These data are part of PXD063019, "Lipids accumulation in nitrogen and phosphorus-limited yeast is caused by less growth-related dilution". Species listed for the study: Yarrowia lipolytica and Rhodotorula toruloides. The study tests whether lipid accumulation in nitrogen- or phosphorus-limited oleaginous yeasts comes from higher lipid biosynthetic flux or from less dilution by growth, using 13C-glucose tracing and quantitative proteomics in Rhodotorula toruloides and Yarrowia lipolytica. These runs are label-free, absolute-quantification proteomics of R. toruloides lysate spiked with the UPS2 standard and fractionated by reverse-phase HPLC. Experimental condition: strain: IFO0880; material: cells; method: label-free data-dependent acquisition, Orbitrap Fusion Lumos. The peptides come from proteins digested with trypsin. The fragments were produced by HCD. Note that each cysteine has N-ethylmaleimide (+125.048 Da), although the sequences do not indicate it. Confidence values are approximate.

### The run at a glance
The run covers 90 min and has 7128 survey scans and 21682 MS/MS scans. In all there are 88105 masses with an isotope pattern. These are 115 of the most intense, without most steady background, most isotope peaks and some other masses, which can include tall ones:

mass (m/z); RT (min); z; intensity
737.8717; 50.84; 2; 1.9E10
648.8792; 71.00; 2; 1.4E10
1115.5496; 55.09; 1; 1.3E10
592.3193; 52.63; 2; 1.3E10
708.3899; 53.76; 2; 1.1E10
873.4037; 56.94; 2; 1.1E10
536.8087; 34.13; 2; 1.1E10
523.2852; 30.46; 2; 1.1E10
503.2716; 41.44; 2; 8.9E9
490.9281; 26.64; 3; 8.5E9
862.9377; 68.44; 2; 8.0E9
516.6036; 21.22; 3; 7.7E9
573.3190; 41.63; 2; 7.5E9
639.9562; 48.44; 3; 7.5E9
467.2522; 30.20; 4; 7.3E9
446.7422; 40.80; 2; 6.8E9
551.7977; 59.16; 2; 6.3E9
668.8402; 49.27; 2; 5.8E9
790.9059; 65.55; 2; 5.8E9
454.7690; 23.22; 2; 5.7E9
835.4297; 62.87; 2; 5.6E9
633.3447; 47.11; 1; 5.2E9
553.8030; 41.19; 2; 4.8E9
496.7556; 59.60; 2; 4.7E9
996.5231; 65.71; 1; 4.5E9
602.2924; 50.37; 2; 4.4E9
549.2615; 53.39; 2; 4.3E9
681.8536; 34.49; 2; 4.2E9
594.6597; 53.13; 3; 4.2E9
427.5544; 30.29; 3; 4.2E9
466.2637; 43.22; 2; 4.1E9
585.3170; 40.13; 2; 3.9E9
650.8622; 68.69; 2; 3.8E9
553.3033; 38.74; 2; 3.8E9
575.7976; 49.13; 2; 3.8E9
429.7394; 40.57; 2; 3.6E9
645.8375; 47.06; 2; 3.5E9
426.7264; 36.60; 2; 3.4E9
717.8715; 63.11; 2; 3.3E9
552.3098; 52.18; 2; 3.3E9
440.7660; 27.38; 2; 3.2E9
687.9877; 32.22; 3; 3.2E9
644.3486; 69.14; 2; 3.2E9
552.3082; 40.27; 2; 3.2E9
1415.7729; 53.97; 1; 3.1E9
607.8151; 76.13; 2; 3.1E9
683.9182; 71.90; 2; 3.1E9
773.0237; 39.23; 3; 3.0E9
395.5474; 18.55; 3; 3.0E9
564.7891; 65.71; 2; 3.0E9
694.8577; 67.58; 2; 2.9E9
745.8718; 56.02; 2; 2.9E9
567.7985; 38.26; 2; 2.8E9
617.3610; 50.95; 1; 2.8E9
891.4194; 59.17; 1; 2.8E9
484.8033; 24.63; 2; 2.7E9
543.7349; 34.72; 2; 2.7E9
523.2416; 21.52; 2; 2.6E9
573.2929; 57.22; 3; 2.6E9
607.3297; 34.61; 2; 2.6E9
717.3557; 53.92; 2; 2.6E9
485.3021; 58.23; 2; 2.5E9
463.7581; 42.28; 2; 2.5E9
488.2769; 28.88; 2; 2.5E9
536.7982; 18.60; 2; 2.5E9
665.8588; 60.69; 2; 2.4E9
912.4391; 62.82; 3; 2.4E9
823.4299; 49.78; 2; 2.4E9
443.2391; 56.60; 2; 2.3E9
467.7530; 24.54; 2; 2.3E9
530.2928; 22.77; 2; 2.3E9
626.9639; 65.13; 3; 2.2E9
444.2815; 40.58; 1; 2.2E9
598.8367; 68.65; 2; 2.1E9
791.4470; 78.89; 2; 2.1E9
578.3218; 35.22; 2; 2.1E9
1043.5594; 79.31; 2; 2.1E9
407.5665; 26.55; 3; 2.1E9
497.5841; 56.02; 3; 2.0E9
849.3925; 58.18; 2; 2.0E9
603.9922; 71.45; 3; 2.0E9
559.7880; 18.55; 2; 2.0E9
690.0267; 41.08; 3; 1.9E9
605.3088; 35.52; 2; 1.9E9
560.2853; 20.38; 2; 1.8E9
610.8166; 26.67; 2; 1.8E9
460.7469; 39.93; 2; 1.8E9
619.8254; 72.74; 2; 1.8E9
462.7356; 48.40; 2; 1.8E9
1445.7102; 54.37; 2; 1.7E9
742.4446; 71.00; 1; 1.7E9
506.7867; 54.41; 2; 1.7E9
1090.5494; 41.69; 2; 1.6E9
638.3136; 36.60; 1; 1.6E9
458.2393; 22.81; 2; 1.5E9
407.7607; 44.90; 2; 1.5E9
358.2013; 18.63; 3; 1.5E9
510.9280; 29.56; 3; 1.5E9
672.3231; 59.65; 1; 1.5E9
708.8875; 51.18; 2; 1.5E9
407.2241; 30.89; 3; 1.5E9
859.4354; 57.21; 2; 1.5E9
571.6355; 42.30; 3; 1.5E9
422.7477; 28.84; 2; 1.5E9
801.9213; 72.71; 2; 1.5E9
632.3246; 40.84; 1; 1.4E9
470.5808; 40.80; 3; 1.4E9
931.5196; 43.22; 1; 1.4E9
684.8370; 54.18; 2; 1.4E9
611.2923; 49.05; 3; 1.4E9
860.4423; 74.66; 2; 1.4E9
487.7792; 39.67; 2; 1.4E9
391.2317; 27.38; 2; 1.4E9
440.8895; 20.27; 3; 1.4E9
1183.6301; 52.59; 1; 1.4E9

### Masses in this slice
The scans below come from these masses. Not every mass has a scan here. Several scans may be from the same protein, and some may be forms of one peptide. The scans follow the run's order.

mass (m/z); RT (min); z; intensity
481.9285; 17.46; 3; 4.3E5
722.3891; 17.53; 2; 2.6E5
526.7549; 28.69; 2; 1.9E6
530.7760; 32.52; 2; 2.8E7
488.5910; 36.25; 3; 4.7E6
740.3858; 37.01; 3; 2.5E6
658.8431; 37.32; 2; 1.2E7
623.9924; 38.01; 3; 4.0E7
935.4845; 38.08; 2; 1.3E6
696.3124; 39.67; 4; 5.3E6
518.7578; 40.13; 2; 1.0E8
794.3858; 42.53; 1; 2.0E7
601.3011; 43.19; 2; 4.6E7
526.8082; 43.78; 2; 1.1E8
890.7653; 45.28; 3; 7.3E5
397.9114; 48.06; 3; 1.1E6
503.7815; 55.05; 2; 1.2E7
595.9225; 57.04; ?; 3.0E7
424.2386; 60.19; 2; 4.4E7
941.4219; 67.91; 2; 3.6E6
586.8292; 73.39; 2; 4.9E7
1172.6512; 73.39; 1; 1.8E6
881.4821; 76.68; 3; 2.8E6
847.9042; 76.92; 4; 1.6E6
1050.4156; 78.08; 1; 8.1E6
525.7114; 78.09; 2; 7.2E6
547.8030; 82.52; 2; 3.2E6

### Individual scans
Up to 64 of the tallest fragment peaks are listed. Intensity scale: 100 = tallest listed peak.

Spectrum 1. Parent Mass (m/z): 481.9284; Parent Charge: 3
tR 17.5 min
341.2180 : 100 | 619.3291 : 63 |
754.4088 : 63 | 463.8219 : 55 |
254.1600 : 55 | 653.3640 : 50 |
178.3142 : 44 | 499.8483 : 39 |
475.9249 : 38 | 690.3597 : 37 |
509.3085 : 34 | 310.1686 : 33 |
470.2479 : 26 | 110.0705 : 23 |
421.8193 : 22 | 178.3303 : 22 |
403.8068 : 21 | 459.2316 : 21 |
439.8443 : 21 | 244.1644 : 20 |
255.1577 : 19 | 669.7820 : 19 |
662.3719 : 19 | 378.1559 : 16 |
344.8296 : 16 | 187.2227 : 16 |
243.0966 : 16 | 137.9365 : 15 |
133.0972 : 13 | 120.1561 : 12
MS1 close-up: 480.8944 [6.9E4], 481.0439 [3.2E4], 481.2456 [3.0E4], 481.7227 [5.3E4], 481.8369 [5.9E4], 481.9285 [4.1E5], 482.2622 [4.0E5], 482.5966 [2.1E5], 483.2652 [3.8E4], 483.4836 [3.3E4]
Possible peptides:
#1 RPPPNGATGSPAPPK - strong, 95%
Source protein: RNA helicase (FGENESH: predicted gene_14.1, A0A0K3CQ33)
Matched peaks:
244.1644,y(2)
341.2180,y(3)
509.3085,y(5)
255.1577,y(5) 2+
653.3640,y(7)
754.4088,y(8)
254.1600,b(2)
619.3291,b(6)
310.1686,b(6) 2+
690.3597,b(7)
459.2316,b(10)-H2O 2+
662.3719,a(7)
475.9249,precursor-H2O 3+

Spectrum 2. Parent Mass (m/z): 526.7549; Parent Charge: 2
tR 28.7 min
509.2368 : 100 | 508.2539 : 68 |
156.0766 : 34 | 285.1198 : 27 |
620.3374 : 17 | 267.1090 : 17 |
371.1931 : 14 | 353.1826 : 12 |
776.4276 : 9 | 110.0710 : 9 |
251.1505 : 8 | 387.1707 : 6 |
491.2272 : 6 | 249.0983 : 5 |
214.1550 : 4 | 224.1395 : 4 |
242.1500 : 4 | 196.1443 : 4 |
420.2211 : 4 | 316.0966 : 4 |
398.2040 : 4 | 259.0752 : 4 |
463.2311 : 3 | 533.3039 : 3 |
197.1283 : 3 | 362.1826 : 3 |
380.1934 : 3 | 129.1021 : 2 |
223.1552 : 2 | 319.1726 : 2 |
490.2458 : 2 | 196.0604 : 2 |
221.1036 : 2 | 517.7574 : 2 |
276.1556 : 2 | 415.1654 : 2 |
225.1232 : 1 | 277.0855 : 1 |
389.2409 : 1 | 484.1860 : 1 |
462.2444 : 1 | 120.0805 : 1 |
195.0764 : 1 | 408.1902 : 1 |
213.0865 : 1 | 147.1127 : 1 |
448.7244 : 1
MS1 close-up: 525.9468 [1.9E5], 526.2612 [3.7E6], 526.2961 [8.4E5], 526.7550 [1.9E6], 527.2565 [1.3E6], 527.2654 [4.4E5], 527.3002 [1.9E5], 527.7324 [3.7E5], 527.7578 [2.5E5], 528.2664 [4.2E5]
Possible peptides:
#1 EM[+15.9949]GVSLTGSR - strong, 90%
Source protein: serine C-palmitoyltransferase (FGENESH: predicted gene_10.103, A0A0K3CLU2)
Matched peaks:
319.1726,y(3)
420.2211,y(4)
533.3039,y(5)
620.3374,y(6)
776.4276,y(8)
277.0855,b(2)
213.0865,b(2)-CH4SO
259.0752,b(2)-H2O
316.0966,b(3)-H2O
415.1654,b(4)-H2O

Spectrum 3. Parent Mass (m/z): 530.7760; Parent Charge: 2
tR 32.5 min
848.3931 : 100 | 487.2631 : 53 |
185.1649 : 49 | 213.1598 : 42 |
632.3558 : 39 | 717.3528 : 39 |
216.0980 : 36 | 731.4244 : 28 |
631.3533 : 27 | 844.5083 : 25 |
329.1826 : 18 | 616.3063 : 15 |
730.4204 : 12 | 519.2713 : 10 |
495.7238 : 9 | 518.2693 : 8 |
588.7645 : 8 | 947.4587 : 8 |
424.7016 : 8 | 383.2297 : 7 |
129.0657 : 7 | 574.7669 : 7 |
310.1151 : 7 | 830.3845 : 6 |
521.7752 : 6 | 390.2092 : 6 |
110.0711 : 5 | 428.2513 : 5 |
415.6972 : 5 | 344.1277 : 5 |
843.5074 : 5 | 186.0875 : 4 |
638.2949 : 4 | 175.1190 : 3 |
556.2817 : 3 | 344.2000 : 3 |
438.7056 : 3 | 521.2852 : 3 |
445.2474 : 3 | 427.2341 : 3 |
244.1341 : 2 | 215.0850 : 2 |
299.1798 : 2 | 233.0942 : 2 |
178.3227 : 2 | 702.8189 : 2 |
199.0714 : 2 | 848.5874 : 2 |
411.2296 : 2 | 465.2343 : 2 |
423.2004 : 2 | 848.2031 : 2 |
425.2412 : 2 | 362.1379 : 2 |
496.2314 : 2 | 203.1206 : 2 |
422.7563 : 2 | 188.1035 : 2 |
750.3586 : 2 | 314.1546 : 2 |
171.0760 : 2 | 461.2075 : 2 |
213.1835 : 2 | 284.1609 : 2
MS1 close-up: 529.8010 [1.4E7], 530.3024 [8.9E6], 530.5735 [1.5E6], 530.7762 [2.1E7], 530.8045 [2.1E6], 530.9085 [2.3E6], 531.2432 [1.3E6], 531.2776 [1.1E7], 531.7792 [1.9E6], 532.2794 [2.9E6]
Possible peptides:
#1 IVMTEPGTGR - very strong, 99%
Source protein: FGENESH: predicted gene_11.96 protein (FGENESH: predicted gene_11.96, A0A0K3CJ98)
Matched peaks:
175.1190,y(1)
390.2092,y(4)
487.2631,y(5)
244.1341,y(5) 2+
616.3063,y(6)
717.3528,y(7)
848.3931,y(8)
424.7016,y(8) 2+
947.4587,y(9)
213.1598,b(2)
344.2000,b(3)
445.2474,b(4)
830.3845,y(8)-H2O
415.6972,y(8)-H2O 2+
465.2343,y(9)-H2O 2+
427.2341,b(4)-H2O
556.2817,b(5)-H2O
185.1649,a(2)
521.7752,precursor-H2O 2+
215.0850,int. MT-H2O
216.0980,int. GTG
233.0942,int. MT
344.1277,int. MTE-H2O
362.1379,int. MTE
461.2075,int. VMTE

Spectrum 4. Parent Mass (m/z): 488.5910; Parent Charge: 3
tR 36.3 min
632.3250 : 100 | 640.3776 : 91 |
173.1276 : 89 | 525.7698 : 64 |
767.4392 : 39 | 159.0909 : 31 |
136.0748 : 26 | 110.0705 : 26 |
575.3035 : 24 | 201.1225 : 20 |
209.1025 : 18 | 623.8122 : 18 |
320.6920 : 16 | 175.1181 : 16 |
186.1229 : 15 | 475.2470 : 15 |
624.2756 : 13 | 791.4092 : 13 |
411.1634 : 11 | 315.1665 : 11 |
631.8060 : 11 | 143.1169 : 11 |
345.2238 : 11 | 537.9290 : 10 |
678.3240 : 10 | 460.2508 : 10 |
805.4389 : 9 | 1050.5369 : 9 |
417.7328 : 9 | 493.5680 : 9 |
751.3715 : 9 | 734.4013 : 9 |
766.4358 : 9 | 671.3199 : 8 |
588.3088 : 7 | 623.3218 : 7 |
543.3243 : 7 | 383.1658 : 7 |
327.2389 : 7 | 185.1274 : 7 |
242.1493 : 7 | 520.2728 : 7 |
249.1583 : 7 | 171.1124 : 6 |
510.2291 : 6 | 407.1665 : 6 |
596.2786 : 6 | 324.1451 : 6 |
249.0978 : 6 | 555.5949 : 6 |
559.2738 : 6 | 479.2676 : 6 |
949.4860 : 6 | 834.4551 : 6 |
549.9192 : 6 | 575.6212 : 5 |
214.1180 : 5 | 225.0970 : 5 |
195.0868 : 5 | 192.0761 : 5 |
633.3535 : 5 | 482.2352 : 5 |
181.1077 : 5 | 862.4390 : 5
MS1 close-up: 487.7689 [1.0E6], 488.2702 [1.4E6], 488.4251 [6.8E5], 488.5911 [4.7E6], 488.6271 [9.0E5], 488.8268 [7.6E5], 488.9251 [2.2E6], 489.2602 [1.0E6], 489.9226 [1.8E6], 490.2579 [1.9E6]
Possible peptides:
#1 SLNVTDGHPPAVTR - very strong, 99%
Source protein: BY PROTMAP: gi|472581536|gb|EMS19270.1| GTPase binding protein Rid1 [Rhodosporidium toruloides NP11] gi|647397011|emb|CDR39778.1| RHTO0S04e09252g1_1 [Rhodosporidium toruloides] (FGENESH: predicted gene_1.374, A0A0K3C6L4)
Matched peaks:
175.1181,y(1)
543.3243,y(5)
640.3776,y(6)
320.6920,y(6) 2+
834.4551,y(8)
417.7328,y(8) 2+
949.4860,y(9)
475.2470,y(9) 2+
1050.5369,y(10)
525.7698,y(10) 2+
575.3035,y(11) 2+
632.3250,y(12) 2+
201.1225,b(2)
315.1665,b(3)
623.3218,y(12)-H2O 2+
623.8122,y(12)-NH3 2+
173.1276,a(2)
143.1169,int. AV-CO
171.1124,int. AV
186.1229,int. NV-CO
195.0868,int. GH
214.1180,int. NV
407.1665,int. DGHP
411.1634,int. TDGH
110.0705,immonium H

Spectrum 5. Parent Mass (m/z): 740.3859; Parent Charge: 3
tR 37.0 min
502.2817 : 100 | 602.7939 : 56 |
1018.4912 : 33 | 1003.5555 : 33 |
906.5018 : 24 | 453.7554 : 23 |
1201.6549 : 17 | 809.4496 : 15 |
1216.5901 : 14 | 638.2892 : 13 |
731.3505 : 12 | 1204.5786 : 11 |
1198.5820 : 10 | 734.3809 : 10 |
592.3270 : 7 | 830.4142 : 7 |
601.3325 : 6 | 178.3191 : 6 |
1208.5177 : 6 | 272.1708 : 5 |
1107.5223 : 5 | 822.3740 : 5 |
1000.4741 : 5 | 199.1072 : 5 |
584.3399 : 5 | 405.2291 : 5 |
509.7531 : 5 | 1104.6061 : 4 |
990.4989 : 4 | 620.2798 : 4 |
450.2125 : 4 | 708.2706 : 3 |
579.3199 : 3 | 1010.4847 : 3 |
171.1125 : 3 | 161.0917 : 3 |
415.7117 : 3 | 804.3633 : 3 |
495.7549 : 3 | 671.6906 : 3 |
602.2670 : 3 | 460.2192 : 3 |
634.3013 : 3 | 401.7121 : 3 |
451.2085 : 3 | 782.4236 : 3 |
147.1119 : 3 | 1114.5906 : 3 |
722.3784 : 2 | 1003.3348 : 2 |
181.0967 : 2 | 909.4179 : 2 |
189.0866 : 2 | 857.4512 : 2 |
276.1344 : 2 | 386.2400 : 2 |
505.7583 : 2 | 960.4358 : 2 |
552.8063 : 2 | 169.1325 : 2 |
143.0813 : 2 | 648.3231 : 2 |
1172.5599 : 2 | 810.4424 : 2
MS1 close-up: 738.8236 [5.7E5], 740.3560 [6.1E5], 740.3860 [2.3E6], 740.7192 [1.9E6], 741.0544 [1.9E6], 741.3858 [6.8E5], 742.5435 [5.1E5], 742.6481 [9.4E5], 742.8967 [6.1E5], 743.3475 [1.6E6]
Possible peptides:
#1 STPSHQPSPVPTPPPQPTPAAK - very strong, 99%
Source protein: CUE domain-containing protein (FGENESH: predicted gene_9.241, A0A0K3CH42)
Matched peaks:
147.1119,y(1)
386.2400,y(4)
584.3399,y(6)
809.4496,y(8)
405.2291,y(8) 2+
906.5018,y(9)
453.7554,y(9) 2+
1003.5555,y(10)
502.2817,y(10) 2+
1104.6061,y(11)
552.8063,y(11) 2+
1201.6549,y(12)
601.3325,y(12) 2+
189.0866,b(2)
638.2892,b(6)
822.3740,b(8)
460.2192,b(9) 2+
1018.4912,b(10)
509.7531,b(10) 2+
1216.5901,b(12)
592.3270,y(12)-H2O 2+
782.4236,y(16)-H2O 2+
620.2798,b(6)-H2O
804.3633,b(8)-H2O
451.2085,b(9)-H2O 2+
1198.5820,b(12)-H2O
648.3231,b(13)-H2O 2+
161.0917,a(2)
990.4989,a(10)
734.3809,precursor-H2O 3+
143.0813,int. AA
171.1125,int. TP-CO
181.0967,int. TP-H2O
199.1072,int. TP
450.2125,int. PSHQ

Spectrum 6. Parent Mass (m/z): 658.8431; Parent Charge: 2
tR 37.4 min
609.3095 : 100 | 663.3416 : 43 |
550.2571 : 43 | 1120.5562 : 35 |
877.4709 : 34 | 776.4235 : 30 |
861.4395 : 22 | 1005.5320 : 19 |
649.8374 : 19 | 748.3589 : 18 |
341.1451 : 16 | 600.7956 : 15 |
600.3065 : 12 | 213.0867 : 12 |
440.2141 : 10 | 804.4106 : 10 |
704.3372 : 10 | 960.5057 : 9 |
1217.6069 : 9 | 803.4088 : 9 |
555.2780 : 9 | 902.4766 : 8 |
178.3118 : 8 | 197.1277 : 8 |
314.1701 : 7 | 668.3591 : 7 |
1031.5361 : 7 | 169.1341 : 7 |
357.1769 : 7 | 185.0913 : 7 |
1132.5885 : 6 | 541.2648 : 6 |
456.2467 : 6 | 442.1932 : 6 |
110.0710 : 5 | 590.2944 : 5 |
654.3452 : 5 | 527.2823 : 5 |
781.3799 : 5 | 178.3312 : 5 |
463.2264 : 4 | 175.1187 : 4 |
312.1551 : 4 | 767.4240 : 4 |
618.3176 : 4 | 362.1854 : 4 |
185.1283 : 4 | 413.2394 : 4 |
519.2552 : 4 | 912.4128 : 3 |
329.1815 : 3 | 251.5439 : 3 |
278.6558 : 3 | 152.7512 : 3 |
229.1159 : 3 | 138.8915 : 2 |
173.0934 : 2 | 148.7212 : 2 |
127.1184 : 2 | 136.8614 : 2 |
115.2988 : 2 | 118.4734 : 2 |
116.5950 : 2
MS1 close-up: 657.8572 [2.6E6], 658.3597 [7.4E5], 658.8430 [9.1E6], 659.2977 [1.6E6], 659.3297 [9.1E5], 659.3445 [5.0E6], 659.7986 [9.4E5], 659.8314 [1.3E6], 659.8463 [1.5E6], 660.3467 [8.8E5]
Possible peptides:
#1 VPDQTLISNSSR - very strong, 99%
Source protein: Mitochondrial carrier domain-containing protein (AAT19DRAFT_9695, A0A2T0A0P0)
Matched peaks:
175.1187,y(1)
463.2264,y(4)
550.2571,y(5)
663.3416,y(6)
776.4235,y(7)
877.4709,y(8)
1005.5320,y(9)
1120.5562,y(10)
1217.6069,y(11)
609.3095,y(11) 2+
197.1277,b(2)
312.1551,b(3)
440.2141,b(4)
541.2648,b(5)
654.3452,b(6)
767.4240,b(7)
600.3065,y(11)-H2O 2+
600.7956,y(11)-NH3 2+
169.1341,a(2)
649.8374,precursor-H2O 2+
185.0913,int. PD-CO
213.0867,int. PD
341.1451,int. PDQ
442.1932,int. PDQT
555.2780,int. PDQTL
668.3591,int. PDQTLI

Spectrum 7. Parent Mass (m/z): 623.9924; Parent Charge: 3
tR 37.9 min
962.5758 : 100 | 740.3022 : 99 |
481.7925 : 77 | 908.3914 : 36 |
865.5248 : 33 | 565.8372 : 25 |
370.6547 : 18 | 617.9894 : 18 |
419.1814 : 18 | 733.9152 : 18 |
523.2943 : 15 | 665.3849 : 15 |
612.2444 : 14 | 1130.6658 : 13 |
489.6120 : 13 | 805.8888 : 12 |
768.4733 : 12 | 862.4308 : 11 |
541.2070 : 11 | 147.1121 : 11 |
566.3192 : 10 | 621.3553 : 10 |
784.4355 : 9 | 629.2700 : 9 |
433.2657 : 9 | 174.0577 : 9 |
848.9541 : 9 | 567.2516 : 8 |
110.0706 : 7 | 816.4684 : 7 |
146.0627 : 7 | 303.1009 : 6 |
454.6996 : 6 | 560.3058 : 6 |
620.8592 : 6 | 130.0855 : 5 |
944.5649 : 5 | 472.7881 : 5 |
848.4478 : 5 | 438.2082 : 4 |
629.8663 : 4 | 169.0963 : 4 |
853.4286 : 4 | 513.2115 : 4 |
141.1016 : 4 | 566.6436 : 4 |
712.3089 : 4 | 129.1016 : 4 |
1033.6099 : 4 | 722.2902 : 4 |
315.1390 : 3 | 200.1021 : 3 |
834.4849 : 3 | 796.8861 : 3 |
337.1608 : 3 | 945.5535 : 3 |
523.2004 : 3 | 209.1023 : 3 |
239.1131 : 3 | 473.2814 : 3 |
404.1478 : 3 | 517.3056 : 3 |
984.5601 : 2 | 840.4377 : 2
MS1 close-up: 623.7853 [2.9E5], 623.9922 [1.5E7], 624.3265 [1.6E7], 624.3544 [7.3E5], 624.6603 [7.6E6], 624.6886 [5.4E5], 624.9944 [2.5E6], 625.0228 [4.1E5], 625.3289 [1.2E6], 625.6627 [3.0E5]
Possible peptides:
#1 [+42.0106]-METHAQPAPPPRGPTIK - very strong, 99%
Source protein: FY-rich domain containing protein (Rt10032_c05g2489, A0A511KDU3)
Matched peaks:
147.1121,y(1)
768.4733,y(7)
865.5248,y(8)
433.2657,y(8) 2+
962.5758,y(9)
481.7925,y(9) 2+
1033.6099,y(10)
517.3056,y(10) 2+
1130.6658,y(11)
565.8372,y(11) 2+
629.8663,y(12) 2+
665.3849,y(13) 2+
733.9152,y(14) 2+
489.6120,y(14) 3+
784.4355,y(15) 2+
523.2943,y(15) 3+
848.9541,y(16) 2+
174.0577,b(1)
303.1009,b(2)
404.1478,b(3)
541.2070,b(4)
612.2444,b(5)
740.3022,b(6)
370.6547,b(6) 2+
419.1814,b(7) 2+
908.3914,b(8)
454.6996,b(8) 2+
805.8888,b(15) 2+
862.4308,b(16) 2+
129.1016,y(1)-H2O
130.0855,y(1)-NH3
944.5649,y(9)-H2O
945.5535,y(9)-NH3
472.7881,y(9)-H2O 2+
473.2814,y(9)-NH3 2+
620.8592,y(12)-H2O 2+
621.3553,y(12)-NH3 2+
840.4377,y(16)-NH3 2+
523.2004,b(4)-H2O
722.2902,b(6)-H2O
796.8861,b(15)-H2O 2+
853.4286,b(16)-H2O 2+
146.0627,a(1)
513.2115,a(4)
712.3089,a(6)
617.9894,precursor-H2O 3+
141.1016,int. PA-CO
169.0963,int. PA
200.1021,int. AQ
209.1023,int. HA
239.1131,int. TH
337.1608,int. HAQ
438.2082,int. THAQ
110.0706,immonium H

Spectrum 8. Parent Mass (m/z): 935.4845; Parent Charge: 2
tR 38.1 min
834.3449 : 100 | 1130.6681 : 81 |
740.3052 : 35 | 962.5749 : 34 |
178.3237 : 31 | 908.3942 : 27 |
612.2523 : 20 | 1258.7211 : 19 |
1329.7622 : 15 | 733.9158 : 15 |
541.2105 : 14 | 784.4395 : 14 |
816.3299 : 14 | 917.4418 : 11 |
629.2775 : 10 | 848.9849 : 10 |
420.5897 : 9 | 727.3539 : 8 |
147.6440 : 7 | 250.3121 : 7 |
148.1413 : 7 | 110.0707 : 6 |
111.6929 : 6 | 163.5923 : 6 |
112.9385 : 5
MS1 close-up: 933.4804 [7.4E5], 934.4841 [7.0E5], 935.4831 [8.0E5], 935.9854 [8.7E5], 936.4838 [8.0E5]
The same neutral mass as scan 7, at another charge and at about the same time. The peaks in common include that scan's b(4), b(5), b(6), b(8), y(9), y(11), y(14) 2+ and y(15) 2+.
Possible peptides:
#1 [+42.0106]-METHAQPAPPPRGPTIK - strong, 90%
Source protein: FY-rich domain containing protein (Rt10032_c05g2489, A0A511KDU3)
Matched peaks:
962.5749,y(9)
1130.6681,y(11)
1258.7211,y(12)
1329.7622,y(13)
733.9158,y(14) 2+
784.4395,y(15) 2+
541.2105,b(4)
612.2523,b(5)
740.3052,b(6)
908.3942,b(8)
110.0707,immonium H

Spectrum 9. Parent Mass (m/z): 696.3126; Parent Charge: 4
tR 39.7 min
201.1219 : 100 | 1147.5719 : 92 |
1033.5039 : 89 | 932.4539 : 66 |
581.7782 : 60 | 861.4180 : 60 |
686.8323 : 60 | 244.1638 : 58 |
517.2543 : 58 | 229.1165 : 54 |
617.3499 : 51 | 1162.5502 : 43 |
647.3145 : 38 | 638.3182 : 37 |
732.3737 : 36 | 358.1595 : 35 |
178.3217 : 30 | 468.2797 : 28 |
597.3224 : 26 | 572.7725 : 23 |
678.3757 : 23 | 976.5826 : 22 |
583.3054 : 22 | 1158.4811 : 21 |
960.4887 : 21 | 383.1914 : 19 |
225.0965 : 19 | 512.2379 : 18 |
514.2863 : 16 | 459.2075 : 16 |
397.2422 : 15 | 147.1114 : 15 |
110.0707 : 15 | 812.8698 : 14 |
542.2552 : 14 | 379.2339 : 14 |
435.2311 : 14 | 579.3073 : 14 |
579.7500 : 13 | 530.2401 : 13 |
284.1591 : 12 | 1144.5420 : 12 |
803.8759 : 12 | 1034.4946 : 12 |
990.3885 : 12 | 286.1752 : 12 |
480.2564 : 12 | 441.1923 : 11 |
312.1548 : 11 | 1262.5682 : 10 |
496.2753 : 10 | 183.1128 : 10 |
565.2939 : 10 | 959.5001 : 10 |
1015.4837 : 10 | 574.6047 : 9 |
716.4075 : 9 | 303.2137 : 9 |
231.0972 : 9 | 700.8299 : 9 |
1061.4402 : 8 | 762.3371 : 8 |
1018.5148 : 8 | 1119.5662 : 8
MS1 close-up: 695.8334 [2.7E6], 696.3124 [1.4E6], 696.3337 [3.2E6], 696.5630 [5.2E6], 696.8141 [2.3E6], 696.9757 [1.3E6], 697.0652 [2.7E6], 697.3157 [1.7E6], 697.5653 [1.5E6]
Possible peptides:
#1 HSPVYTPHPSHPTADPACDPDYPR - strong, 90%
Source protein: BY PROTMAP: gi|647402510|emb|CDR48743.1| RHTO0S20e00408g1_1 [Rhodosporidium toruloides] (FGENESH: predicted gene_15.14, A0A0K3CQA9)
Matched peaks:
435.2311,y(3)
647.3145,y(5)
762.3371,y(6)
990.3885,y(7)
1061.4402,y(8)
1158.4811,y(9)
579.7500,y(9) 2+
225.0965,b(2)
812.8698,b(15) 2+
542.2552,b(15) 3+
861.4180,b(16) 2+
574.6047,b(16) 3+
803.8759,b(15)-H2O 2+
110.0707,immonium H
Likely interfering peptide: DLETAEDQWRK, charge 2, m/z 695.83; its peaks: y(1) 147.1114, b(2) 229.1165, y(2) 303.2137, b(3) 358.1595, b(4) 459.2075, b(5) 530.2401, y(4) 617.3499, y(5) 732.3737, y(7) 932.4539, y(8) 1033.5039, y(9) 1162.5502

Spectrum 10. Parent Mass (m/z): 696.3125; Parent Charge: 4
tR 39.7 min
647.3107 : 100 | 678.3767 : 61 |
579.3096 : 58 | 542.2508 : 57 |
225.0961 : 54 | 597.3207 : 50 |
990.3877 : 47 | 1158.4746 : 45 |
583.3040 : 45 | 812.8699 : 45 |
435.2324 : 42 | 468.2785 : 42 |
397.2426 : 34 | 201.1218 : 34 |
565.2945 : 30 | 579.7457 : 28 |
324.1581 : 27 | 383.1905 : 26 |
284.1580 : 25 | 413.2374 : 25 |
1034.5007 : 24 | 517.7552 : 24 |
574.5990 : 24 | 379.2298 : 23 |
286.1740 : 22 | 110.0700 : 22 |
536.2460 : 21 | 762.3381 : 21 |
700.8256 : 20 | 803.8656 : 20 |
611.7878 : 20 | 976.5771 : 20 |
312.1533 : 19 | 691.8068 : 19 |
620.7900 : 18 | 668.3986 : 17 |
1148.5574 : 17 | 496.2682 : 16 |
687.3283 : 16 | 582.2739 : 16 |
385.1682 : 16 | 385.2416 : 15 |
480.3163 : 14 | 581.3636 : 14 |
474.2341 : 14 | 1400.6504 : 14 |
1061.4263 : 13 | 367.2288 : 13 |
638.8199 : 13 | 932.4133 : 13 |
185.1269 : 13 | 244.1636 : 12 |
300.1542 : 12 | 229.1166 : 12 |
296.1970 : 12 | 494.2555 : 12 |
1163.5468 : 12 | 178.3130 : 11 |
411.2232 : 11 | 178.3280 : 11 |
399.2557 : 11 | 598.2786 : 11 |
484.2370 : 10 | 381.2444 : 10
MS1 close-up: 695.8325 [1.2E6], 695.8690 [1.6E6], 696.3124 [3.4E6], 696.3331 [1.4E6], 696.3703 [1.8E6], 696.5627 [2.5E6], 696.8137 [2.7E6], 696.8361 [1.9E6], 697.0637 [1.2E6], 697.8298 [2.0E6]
Same precursor as scan 9 and at about the same time. Recurring here: scan 9's b(16) 3+, y(3), y(5), y(6), y(7), y(8), y(9) and y(9) 2+.
Possible peptides:
#1 HSPVYTPHPSHPTADPACDPDYPR - strong, 90%
Source protein: BY PROTMAP: gi|647402510|emb|CDR48743.1| RHTO0S20e00408g1_1 [Rhodosporidium toruloides] (FGENESH: predicted gene_15.14, A0A0K3CQA9)
Matched peaks:
435.2324,y(3)
647.3107,y(5)
324.1581,y(5) 2+
762.3381,y(6)
990.3877,y(7)
1061.4263,y(8)
1158.4746,y(9)
579.7457,y(9) 2+
225.0961,b(2)
620.7900,b(11) 2+
812.8699,b(15) 2+
542.2508,b(15) 3+
574.5990,b(16) 3+
598.2786,b(17) 3+
611.7878,b(11)-H2O 2+
803.8656,b(15)-H2O 2+
691.8068,precursor-H2O 4+
284.1580,int. SPV
385.1682,int. PTAD
110.0700,immonium H

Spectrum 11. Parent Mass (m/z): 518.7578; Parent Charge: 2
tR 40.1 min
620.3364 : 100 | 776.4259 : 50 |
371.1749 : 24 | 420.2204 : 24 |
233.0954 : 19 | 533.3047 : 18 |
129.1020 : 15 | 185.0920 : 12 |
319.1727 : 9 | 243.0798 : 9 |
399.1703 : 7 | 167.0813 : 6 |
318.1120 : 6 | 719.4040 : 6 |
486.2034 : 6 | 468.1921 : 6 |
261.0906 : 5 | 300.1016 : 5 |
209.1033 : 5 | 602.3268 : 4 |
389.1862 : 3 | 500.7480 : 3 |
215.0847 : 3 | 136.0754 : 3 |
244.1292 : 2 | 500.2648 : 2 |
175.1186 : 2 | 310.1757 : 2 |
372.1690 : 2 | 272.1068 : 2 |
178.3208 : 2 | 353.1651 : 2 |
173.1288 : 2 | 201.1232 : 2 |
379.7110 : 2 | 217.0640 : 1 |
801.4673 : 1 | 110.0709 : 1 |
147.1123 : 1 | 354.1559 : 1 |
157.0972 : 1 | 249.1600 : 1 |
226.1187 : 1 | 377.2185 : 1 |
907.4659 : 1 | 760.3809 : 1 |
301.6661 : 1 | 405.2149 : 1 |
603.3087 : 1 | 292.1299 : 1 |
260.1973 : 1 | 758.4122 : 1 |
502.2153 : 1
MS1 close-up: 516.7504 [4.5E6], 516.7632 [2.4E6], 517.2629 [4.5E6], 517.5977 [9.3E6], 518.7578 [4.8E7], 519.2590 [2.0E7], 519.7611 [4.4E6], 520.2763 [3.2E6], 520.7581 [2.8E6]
Relative to scan 2, this peptide measures about 15.99 Da lighter. Recurring here: that scan's y(3), y(4), y(5), y(6) and y(8). Moved by the same mass: scan 2's b(2) to 261.0906.
Possible peptides:
#1 EMGVSLTGSR - very strong, 99%
Source protein: serine C-palmitoyltransferase (FGENESH: predicted gene_10.103, A0A0K3CLU2)
Matched peaks:
175.1186,y(1)
319.1727,y(3)
420.2204,y(4)
533.3047,y(5)
620.3364,y(6)
719.4040,y(7)
776.4259,y(8)
907.4659,y(9)
261.0906,b(2)
318.1120,b(3)
602.3268,y(6)-H2O
603.3087,y(6)-NH3
301.6661,y(6)-H2O 2+
758.4122,y(8)-H2O
379.7110,y(8)-H2O 2+
243.0798,b(2)-H2O
300.1016,b(3)-H2O
399.1703,b(4)-H2O
486.2034,b(5)-H2O
233.0954,a(2)
129.1020,int. GV-CO
157.0972,int. GV
173.1288,int. SL-CO
201.1232,int. SL
226.1187,int. GVS-H2O
244.1292,int. GVS

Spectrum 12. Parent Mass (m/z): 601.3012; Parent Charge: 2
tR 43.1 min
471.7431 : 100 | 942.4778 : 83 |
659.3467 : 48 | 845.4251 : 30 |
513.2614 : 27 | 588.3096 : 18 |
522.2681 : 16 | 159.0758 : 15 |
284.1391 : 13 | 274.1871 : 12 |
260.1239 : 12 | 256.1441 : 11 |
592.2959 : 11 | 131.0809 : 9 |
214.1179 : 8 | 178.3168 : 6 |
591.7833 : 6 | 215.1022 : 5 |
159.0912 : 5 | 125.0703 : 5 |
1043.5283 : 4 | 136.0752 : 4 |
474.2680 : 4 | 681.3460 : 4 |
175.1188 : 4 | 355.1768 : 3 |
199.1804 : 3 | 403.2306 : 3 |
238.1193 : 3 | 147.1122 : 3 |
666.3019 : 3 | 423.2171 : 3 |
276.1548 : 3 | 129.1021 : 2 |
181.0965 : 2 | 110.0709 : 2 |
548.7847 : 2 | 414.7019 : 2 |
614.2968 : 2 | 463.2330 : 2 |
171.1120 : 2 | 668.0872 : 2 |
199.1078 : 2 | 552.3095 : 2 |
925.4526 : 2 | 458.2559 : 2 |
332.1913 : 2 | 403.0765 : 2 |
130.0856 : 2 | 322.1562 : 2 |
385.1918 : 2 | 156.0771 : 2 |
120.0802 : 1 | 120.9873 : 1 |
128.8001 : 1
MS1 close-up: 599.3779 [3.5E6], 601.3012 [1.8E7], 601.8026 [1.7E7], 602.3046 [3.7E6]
Possible peptides:
#1 SATPWANAEVR - very strong, 99%
Source protein: Phosphoglycerate mutase-like protein (AAT19DRAFT_11229, A0A2S9ZXJ3)
Matched peaks:
175.1188,y(1)
274.1871,y(2)
403.2306,y(3)
474.2680,y(4)
588.3096,y(5)
659.3467,y(6)
845.4251,y(7)
423.2171,y(7) 2+
942.4778,y(8)
471.7431,y(8) 2+
1043.5283,y(9)
522.2681,y(9) 2+
159.0758,b(2)
260.1239,b(3)
614.2968,b(6)
414.7019,y(7)-NH3 2+
925.4526,y(8)-NH3
463.2330,y(8)-NH3 2+
513.2614,y(9)-H2O 2+
548.7847,y(10)-H2O 2+
131.0809,a(2)
592.2959,precursor-H2O 2+
171.1120,int. TP-CO
181.0965,int. TP-H2O
199.1078,int. TP
256.1441,int. PW-CO
284.1391,int. PW
355.1768,int. PWA
159.0912,immonium W

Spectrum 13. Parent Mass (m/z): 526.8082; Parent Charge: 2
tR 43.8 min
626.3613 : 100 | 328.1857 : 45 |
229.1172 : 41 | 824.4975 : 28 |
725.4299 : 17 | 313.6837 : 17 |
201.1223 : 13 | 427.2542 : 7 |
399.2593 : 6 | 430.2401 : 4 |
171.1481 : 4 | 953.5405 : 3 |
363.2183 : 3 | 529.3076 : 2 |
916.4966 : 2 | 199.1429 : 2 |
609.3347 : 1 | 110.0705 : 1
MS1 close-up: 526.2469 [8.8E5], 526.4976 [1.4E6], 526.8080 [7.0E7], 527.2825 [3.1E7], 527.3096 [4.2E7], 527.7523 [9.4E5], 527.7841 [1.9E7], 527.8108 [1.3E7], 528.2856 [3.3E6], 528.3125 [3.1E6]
Possible peptides:
#1 VEVVPVGPTR - very strong, 99%
Source protein: BY PROTMAP: gi|647402510|emb|CDR48743.1| RHTO0S20e00408g1_1 [Rhodosporidium toruloides] (FGENESH: predicted gene_15.14, A0A0K3CQA9)
Matched peaks:
430.2401,y(4)
529.3076,y(5)
626.3613,y(6)
313.6837,y(6) 2+
725.4299,y(7)
363.2183,y(7) 2+
824.4975,y(8)
953.5405,y(9)
229.1172,b(2)
328.1857,b(3)
427.2542,b(4)
609.3347,y(6)-NH3
201.1223,a(2)
399.2593,a(4)
171.1481,int. VV-CO
199.1429,int. VV

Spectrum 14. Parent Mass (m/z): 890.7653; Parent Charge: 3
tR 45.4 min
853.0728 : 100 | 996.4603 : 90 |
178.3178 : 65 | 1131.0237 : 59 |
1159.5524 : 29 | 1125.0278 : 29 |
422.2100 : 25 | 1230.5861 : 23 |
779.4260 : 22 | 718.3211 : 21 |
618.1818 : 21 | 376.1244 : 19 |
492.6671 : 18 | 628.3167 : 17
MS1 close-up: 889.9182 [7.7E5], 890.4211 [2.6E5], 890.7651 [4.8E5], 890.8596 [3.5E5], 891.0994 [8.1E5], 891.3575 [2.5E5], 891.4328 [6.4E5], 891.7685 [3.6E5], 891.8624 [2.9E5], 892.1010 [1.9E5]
Possible peptides:
#1 IPAAGPATPTSAPAYAEAGRGPEDGMSK - weak, 60%
#2 something unlisted - weak, 40%
Source protein: Sec7 domain-containing protein (AAT19DRAFT_13738, A0A2T0ACF8), if the peptide is right
Matched peaks:
422.2100,y(4)
996.4603,y(20) 2+
1131.0237,y(23) 2+
1159.5524,y(24) 2+
1230.5861,y(26) 2+
853.0728,y(27) 3+
1125.0278,b(24) 2+

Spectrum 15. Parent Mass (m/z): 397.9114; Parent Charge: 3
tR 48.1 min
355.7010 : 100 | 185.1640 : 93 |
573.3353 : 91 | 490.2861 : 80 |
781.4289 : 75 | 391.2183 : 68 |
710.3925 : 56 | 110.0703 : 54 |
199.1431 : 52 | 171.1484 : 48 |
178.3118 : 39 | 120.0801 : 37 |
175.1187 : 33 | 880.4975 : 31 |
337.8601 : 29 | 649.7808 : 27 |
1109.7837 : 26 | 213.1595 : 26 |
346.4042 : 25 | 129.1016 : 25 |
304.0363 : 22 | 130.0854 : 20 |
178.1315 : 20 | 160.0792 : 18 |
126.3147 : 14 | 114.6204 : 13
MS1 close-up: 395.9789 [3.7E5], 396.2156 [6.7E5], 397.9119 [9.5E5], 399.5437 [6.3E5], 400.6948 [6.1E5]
Possible peptides:
#1 IVVVAHGDILR - very strong, 99%
Source protein: Phosphoglycerate mutase-like protein (AAT19DRAFT_11229, A0A2S9ZXJ3)
Matched peaks:
175.1187,y(1)
573.3353,y(5)
710.3925,y(6)
355.7010,y(6) 2+
781.4289,y(7)
391.2183,y(7) 2+
880.4975,y(8)
490.2861,y(9) 2+
213.1595,b(2)
185.1640,a(2)
171.1484,int. VV-CO
199.1431,int. VV
110.0703,immonium H

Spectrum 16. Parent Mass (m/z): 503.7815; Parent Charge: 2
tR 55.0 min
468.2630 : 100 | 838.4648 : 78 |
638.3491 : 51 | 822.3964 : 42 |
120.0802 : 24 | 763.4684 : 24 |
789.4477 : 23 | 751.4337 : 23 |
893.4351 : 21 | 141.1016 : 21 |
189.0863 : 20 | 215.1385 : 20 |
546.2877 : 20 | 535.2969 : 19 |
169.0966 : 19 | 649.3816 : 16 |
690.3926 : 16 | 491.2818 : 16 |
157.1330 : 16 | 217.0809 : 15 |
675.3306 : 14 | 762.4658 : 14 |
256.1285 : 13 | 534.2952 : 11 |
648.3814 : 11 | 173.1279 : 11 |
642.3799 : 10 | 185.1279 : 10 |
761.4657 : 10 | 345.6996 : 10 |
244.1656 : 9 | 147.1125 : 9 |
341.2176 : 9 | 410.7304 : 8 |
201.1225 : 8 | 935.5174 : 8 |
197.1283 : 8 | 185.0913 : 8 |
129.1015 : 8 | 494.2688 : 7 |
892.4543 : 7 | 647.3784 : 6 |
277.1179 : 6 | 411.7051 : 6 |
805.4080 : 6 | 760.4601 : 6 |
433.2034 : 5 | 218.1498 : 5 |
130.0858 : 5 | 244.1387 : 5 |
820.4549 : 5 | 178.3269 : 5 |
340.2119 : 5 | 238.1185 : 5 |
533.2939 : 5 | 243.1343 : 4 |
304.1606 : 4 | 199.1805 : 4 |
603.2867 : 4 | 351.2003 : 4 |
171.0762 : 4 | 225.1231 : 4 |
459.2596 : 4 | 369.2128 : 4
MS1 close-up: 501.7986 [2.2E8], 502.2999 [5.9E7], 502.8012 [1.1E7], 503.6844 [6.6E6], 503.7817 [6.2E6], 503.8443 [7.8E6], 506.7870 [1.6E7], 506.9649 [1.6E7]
Possible peptides:
#1 APSLFGSSLK - very strong, 99%
Source protein: RNA helicase (FGENESH: predicted gene_14.1, A0A0K3CQ33)
Matched peaks:
147.1125,y(1)
491.2818,y(5)
638.3491,y(6)
751.4337,y(7)
838.4648,y(8)
935.5174,y(9)
468.2630,y(9) 2+
169.0966,b(2)
256.1285,b(3)
369.2128,b(4)
129.1015,y(1)-H2O
130.0858,y(1)-NH3
820.4549,y(8)-H2O
410.7304,y(8)-H2O 2+
459.2596,y(9)-H2O 2+
238.1185,b(3)-H2O
351.2003,b(4)-H2O
141.1016,a(2)
341.2176,a(4)
173.1279,int. SL-CO
185.0913,int. PS
201.1225,int. SL
120.0802,immonium F

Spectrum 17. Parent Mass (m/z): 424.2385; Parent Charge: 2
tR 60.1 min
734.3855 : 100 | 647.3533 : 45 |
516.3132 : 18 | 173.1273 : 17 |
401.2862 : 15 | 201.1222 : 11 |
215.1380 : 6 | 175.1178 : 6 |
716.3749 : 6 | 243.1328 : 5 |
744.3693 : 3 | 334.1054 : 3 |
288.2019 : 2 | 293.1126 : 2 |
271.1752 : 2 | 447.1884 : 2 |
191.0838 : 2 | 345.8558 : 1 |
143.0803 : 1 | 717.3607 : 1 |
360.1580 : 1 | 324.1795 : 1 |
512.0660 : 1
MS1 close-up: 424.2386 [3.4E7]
Possible peptides:
#1 ISMDLLR - moderate, 70%
#2 ISMDLIR - very weak, 30%
Mass alone cannot separate the I and L versions.
Source protein: Sec7 domain-containing protein (AAT19DRAFT_13738, A0A2T0ACF8)
Matched peaks under the best match:
175.1178,y(1)
288.2019,y(2)
401.2862,y(3)
516.3132,y(4)
647.3533,y(5)
324.1795,y(5) 2+
734.3855,y(6)
201.1222,b(2)
447.1884,b(4)
271.1752,y(2)-NH3
716.3749,y(6)-H2O
717.3607,y(6)-NH3
173.1273,a(2)
334.1054,int. SMD
360.1580,int. MDL

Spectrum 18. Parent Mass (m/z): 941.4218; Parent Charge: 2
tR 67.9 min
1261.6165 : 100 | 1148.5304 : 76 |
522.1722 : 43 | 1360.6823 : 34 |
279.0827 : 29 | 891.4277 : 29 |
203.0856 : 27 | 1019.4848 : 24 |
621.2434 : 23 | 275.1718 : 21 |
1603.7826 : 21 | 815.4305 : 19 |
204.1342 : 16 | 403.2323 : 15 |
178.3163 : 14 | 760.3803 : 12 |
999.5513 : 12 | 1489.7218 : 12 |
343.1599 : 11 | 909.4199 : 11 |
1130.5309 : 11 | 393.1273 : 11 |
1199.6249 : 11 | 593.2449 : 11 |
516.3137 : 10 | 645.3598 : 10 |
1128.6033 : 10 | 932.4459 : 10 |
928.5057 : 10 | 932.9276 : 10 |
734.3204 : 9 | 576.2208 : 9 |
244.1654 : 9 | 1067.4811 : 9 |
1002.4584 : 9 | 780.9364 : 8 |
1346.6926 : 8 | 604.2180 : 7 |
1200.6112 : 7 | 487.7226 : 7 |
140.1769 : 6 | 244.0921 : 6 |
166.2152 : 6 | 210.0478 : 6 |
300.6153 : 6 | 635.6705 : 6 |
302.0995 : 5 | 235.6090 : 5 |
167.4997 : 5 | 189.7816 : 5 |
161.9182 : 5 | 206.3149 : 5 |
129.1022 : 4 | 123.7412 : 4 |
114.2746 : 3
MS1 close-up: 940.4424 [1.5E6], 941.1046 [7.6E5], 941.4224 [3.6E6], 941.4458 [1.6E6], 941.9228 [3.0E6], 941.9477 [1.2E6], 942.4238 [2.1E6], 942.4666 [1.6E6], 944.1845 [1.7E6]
Possible peptides:
#1 M[+15.9949]MNEVIEQMDELQAGK - weak, 50%
#2 MM[+15.9949]NEVIEQMDELQAGK - weak, 45%
The fragments leave the site open.
Source protein: L-serine ammonia-lyase (FGENESH: predicted gene_1.760, A0A0K3C5F7)
Matched peaks under the best match:
204.1342,y(2)
275.1718,y(3)
403.2323,y(4)
516.3137,y(5)
645.3598,y(6)
760.3803,y(7)
891.4277,y(8)
1019.4848,y(9)
1148.5304,y(10)
1261.6165,y(11)
1360.6823,y(12)
1489.7218,y(13)
1603.7826,y(14)
279.0827,b(2)
393.1273,b(3)
522.1722,b(4)
621.2434,b(5)
734.3204,b(6)
129.1022,y(1)-H2O
1002.4584,y(9)-NH3
1130.5309,y(10)-H2O
604.2180,b(5)-NH3
593.2449,a(5)
932.9276,precursor-NH3 2+
244.0921,int. NE
343.1599,int. NEV

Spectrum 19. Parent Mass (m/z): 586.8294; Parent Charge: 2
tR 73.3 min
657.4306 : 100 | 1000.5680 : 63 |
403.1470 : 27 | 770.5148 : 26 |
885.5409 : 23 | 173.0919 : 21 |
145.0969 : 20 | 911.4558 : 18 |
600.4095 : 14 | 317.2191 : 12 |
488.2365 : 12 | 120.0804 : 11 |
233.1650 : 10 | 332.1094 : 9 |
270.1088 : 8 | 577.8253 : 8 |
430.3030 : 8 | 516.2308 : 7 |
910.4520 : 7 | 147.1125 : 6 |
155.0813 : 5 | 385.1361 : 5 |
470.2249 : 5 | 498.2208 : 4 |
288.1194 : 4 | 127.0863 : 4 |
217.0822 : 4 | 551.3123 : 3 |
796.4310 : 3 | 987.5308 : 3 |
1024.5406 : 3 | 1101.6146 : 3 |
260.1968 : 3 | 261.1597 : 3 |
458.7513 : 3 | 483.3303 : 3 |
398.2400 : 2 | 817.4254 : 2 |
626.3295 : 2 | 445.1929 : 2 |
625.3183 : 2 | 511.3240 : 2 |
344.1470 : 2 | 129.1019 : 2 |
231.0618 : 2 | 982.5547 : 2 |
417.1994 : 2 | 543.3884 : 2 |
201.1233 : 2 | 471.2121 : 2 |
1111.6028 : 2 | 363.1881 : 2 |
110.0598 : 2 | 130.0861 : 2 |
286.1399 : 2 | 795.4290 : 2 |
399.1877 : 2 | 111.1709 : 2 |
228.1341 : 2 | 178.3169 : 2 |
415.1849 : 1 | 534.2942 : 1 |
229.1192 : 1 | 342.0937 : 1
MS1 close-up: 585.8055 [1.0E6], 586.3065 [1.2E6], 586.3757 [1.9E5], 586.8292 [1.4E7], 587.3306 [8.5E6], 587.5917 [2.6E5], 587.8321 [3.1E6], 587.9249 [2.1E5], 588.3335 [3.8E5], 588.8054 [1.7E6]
Possible peptides:
#1 ATDDIGGILGLK - very strong, 99%
Source protein: serine C-palmitoyltransferase (FGENESH: predicted gene_10.103, A0A0K3CLU2)
Matched peaks:
147.1125,y(1)
260.1968,y(2)
317.2191,y(3)
430.3030,y(4)
543.3884,y(5)
600.4095,y(6)
657.4306,y(7)
770.5148,y(8)
885.5409,y(9)
1000.5680,y(10)
1101.6146,y(11)
551.3123,y(11) 2+
173.0919,b(2)
288.1194,b(3)
403.1470,b(4)
516.2308,b(5)
129.1019,y(1)-H2O
130.0861,y(1)-NH3
982.5547,y(10)-H2O
155.0813,b(2)-H2O
270.1088,b(3)-H2O
385.1361,b(4)-H2O
498.2208,b(5)-H2O
145.0969,a(2)
488.2365,a(5)
577.8253,precursor-H2O 2+
201.1233,int. DI-CO
217.0822,int. TD
228.1341,int. IGG
229.1192,int. DI
231.0618,int. DD
286.1399,int. DIG
332.1094,int. TDD
344.1470,int. DDI
445.1929,int. TDDI

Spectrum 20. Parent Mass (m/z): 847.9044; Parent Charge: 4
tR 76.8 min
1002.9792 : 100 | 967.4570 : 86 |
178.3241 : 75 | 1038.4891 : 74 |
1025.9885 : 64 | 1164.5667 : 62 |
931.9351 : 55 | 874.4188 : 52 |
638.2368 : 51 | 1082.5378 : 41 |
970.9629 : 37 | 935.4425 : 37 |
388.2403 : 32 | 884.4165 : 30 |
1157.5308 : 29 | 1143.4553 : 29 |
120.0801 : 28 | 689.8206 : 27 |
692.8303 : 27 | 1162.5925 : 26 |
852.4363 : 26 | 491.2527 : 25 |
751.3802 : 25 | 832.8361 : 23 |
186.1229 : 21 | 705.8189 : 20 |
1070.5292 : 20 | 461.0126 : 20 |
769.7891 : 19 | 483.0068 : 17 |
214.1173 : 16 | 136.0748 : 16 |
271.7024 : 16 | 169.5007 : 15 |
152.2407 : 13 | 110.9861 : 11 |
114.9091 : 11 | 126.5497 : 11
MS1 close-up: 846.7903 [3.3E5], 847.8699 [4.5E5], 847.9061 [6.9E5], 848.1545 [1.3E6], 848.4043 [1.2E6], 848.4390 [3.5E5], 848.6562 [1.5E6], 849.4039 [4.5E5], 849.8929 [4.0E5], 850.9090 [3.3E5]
Possible peptides:
#1 SRGFGFVTFADQAAADAAIQTM[+15.9949]NEQELDGRR - strong, 90%
Source protein: FGENESH: predicted gene_11.96 protein (FGENESH: predicted gene_11.96, A0A0K3CJ98)
Matched peaks:
388.2403,y(3)
874.4188,y(15) 2+
931.9351,y(16) 2+
967.4570,y(17) 2+
1002.9792,y(18) 2+
1038.4891,y(19) 2+
751.3802,b(7)
852.4363,b(8)
1070.5292,b(10)
692.8303,b(13) 2+
491.2527,b(9)-H2O 2+
214.1173,int. AAA
120.0801,immonium F

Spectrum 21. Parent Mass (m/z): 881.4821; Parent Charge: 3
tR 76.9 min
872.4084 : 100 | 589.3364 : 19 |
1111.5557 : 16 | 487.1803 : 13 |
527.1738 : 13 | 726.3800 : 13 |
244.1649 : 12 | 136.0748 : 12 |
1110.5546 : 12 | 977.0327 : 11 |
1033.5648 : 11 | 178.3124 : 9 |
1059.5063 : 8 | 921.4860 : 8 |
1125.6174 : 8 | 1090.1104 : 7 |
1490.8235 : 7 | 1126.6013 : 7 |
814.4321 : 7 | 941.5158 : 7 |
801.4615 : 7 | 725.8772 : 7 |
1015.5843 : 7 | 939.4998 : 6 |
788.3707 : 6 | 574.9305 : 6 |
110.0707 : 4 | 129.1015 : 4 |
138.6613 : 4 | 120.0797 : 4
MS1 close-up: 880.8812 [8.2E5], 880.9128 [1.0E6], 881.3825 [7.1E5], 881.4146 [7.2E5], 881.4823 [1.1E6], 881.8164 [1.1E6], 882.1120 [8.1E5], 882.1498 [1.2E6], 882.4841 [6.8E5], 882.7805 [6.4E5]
Possible peptides:
#1 GTYAALLAASRQTSVHTLPAIELMK - strong, 90%
Source protein: Noc2p family-domain containing protein (AAT19DRAFT_9384, A0A2T0A224)
Matched peaks:
801.4615,y(7)
1015.5843,y(9)
941.5158,y(17) 2+
977.0327,y(18) 2+
1033.5648,y(19) 2+
1090.1104,y(20) 2+
1125.6174,y(21) 2+
1490.8235,b(15)
814.4321,b(16) 2+
921.4860,b(18) 2+
1126.6013,b(22) 2+
129.1015,y(1)-H2O
110.0707,immonium H
136.0748,immonium Y

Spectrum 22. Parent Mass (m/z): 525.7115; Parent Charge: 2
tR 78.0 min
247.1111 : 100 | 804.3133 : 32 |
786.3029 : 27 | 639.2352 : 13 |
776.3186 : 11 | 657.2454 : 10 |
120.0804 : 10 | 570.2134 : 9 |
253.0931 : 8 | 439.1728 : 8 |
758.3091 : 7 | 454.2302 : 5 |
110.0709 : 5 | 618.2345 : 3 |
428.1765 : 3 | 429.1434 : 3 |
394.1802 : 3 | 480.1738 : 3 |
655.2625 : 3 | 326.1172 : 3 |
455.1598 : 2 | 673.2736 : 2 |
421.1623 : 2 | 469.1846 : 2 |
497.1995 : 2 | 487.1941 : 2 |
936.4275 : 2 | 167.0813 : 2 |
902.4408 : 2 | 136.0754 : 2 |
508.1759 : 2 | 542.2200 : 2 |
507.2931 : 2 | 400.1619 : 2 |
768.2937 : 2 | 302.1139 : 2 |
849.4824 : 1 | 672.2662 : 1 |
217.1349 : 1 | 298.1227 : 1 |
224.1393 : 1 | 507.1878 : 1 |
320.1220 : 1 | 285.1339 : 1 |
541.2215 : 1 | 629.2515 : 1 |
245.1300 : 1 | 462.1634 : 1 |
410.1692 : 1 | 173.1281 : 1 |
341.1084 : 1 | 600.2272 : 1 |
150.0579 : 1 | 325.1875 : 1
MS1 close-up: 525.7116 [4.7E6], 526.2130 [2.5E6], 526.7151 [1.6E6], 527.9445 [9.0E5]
Possible peptides:
#1 HDWMSFPM - very strong, 99%
Source protein: sphingolipid C(9)-methyltransferase (FGENESH: predicted gene_12.116, A0A0K3CNN6)
Matched peaks:
150.0579,y(1)
247.1111,y(2)
394.1802,y(3)
253.0931,b(2)
439.1728,b(3)
570.2134,b(4)
657.2454,b(5)
804.3133,b(6)
421.1623,b(3)-H2O
639.2352,b(5)-H2O
320.1220,b(5)-H2O 2+
786.3029,b(6)-H2O
542.2200,a(4)
629.2515,a(5)
776.3186,a(6)
217.1349,int. FP-CO
245.1300,int. FP
302.1139,int. DW
110.0709,immonium H
120.0804,immonium F

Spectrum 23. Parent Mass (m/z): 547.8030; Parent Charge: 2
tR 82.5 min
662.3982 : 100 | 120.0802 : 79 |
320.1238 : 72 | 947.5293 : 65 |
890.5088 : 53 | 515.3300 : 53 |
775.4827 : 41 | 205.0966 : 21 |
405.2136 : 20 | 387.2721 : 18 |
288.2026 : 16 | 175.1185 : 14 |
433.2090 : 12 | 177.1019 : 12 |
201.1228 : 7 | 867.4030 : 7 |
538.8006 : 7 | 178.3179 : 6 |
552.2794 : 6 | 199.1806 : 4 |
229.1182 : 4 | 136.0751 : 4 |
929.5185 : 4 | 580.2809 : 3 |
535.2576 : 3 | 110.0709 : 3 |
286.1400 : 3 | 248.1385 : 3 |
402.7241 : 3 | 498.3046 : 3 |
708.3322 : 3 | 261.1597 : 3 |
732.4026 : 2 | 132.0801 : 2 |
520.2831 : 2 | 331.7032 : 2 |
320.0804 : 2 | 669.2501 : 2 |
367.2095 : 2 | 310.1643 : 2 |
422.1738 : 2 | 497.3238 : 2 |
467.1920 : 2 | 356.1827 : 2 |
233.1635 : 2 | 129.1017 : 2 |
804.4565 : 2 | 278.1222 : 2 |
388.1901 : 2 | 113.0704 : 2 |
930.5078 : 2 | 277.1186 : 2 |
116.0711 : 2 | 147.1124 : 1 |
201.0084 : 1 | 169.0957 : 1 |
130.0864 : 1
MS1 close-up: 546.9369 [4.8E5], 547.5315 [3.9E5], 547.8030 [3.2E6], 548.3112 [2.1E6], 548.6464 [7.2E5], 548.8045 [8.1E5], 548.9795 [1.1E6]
Possible peptides:
#1 FGDLFQVLR - very strong, 99%
Source protein: BY PROTMAP: gi|647402510|emb|CDR48743.1| RHTO0S20e00408g1_1 [Rhodosporidium toruloides] (FGENESH: predicted gene_15.14, A0A0K3CQA9)
Matched peaks:
175.1185,y(1)
288.2026,y(2)
387.2721,y(3)
515.3300,y(4)
662.3982,y(5)
331.7032,y(5) 2+
775.4827,y(6)
890.5088,y(7)
947.5293,y(8)
205.0966,b(2)
320.1238,b(3)
433.2090,b(4)
580.2809,b(5)
708.3322,b(6)
498.3046,y(4)-NH3
929.5185,y(8)-H2O
930.5078,y(8)-NH3
177.1019,a(2)
405.2136,a(4)
552.2794,a(5)
538.8006,precursor-H2O 2+
201.1228,int. DL-CO
229.1182,int. DL
233.1635,int. LF-CO
261.1597,int. LF
286.1400,int. GDL
120.0802,immonium F

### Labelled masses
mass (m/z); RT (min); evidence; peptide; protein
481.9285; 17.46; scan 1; RPPPNGATGSPAPPK; RNA helicase (A0A0K3CQ33)
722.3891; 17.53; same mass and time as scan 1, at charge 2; RPPPNGATGSPAPPK; RNA helicase (A0A0K3CQ33)
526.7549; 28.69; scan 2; EM[+15.9949]GVSLTGSR; serine C-palmitoyltransferase (A0A0K3CLU2)
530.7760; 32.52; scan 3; IVMTEPGTGR; FGENESH: predicted gene_11.96 protein (A0A0K3CJ98)
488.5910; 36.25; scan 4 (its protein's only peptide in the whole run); SLNVTDGHPPAVTR; BY PROTMAP: gi|472581536|gb|EMS19270.1| GTPase binding protein Rid1 [Rhodosporidium toruloides NP11] gi|647397011|emb|CDR39778.1| RHTO0S04e09252g1_1 [Rhodosporidium toruloides] (A0A0K3C6L4) (rests on one peptide)
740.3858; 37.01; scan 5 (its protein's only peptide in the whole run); STPSHQPSPVPTPPPQPTPAAK; CUE domain-containing protein (A0A0K3CH42) (rests on one peptide)
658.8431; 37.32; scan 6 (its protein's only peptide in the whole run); VPDQTLISNSSR; Mitochondrial carrier domain-containing protein (A0A2T0A0P0) (rests on one peptide)
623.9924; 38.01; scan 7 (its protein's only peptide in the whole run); [+42.0106]-METHAQPAPPPRGPTIK; FY-rich domain containing protein (A0A511KDU3) (rests on one peptide)
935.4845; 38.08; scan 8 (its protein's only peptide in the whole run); [+42.0106]-METHAQPAPPPRGPTIK; FY-rich domain containing protein (A0A511KDU3) (rests on one peptide)
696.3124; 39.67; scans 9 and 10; HSPVYTPHPSHPTADPACDPDYPR; BY PROTMAP: gi|647402510|emb|CDR48743.1| RHTO0S20e00408g1_1 [Rhodosporidium toruloides] (A0A0K3CQA9)
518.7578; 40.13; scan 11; EMGVSLTGSR; serine C-palmitoyltransferase (A0A0K3CLU2)
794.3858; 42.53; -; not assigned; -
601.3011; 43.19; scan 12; SATPWANAEVR; Phosphoglycerate mutase-like protein (A0A2S9ZXJ3)
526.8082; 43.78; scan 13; VEVVPVGPTR; BY PROTMAP: gi|647402510|emb|CDR48743.1| RHTO0S20e00408g1_1 [Rhodosporidium toruloides] (A0A0K3CQA9)
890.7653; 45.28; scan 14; IPAAGPATPTSAPAYAEAGRGPEDGMSK (uncertain); Sec7 domain-containing protein (A0A2T0ACF8), if the peptide is right
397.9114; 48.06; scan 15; IVVVAHGDILR; Phosphoglycerate mutase-like protein (A0A2S9ZXJ3)
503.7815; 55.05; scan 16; APSLFGSSLK; RNA helicase (A0A0K3CQ33)
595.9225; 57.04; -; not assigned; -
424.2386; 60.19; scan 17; ISMDLLR (I or L uncertain); Sec7 domain-containing protein (A0A2T0ACF8)
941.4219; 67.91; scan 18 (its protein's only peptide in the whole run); M[+15.9949]MNEVIEQMDELQAGK (site uncertain); L-serine ammonia-lyase (A0A0K3C5F7) (rests on one peptide)
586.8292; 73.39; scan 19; ATDDIGGILGLK; serine C-palmitoyltransferase (A0A0K3CLU2)
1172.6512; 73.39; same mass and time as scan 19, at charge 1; ATDDIGGILGLK; serine C-palmitoyltransferase (A0A0K3CLU2)
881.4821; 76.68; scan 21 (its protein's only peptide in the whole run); GTYAALLAASRQTSVHTLPAIELMK; Noc2p family-domain containing protein (A0A2T0A224) (rests on one peptide)
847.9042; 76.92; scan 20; SRGFGFVTFADQAAADAAIQTM[+15.9949]NEQELDGRR; FGENESH: predicted gene_11.96 protein (A0A0K3CJ98)
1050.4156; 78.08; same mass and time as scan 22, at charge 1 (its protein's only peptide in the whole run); HDWMSFPM; sphingolipid C(9)-methyltransferase (A0A0K3CNN6) (rests on one peptide)
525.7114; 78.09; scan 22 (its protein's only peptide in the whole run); HDWMSFPM; sphingolipid C(9)-methyltransferase (A0A0K3CNN6) (rests on one peptide)
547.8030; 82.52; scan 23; FGDLFQVLR; BY PROTMAP: gi|647402510|emb|CDR48743.1| RHTO0S20e00408g1_1 [Rhodosporidium toruloides] (A0A0K3CQA9)

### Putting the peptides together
- Scans 1 and 16: 2 peptides of RNA helicase (FGENESH: predicted gene_14.1, A0A0K3CQ33). These scans cover residues 40-54 and 778-787 of its 787 residues.
- Scans 2, 11 and 19: 2 peptides of serine C-palmitoyltransferase (FGENESH: predicted gene_10.103, A0A0K3CLU2). These scans cover residues 368-377 and 698-709 of its 747 residues.
- Scans 3 and 20: 2 peptides of FGENESH: predicted gene_11.96 protein (FGENESH: predicted gene_11.96, A0A0K3CJ98). These scans cover residues 33-73 of its 206 residues.
- Scans 9, 10, 13 and 23: 3 peptides of BY PROTMAP: gi|647402510|emb|CDR48743.1| RHTO0S20e00408g1_1 [Rhodosporidium toruloides] (FGENESH: predicted gene_15.14, A0A0K3CQA9). These scans cover residues 56-64, 273-282 and 417-440 of its 974 residues.
- Scans 12 and 15: 2 peptides of Phosphoglycerate mutase-like protein (AAT19DRAFT_11229, A0A2S9ZXJ3). These scans cover residues 165-175 and 183-193 of its 234 residues.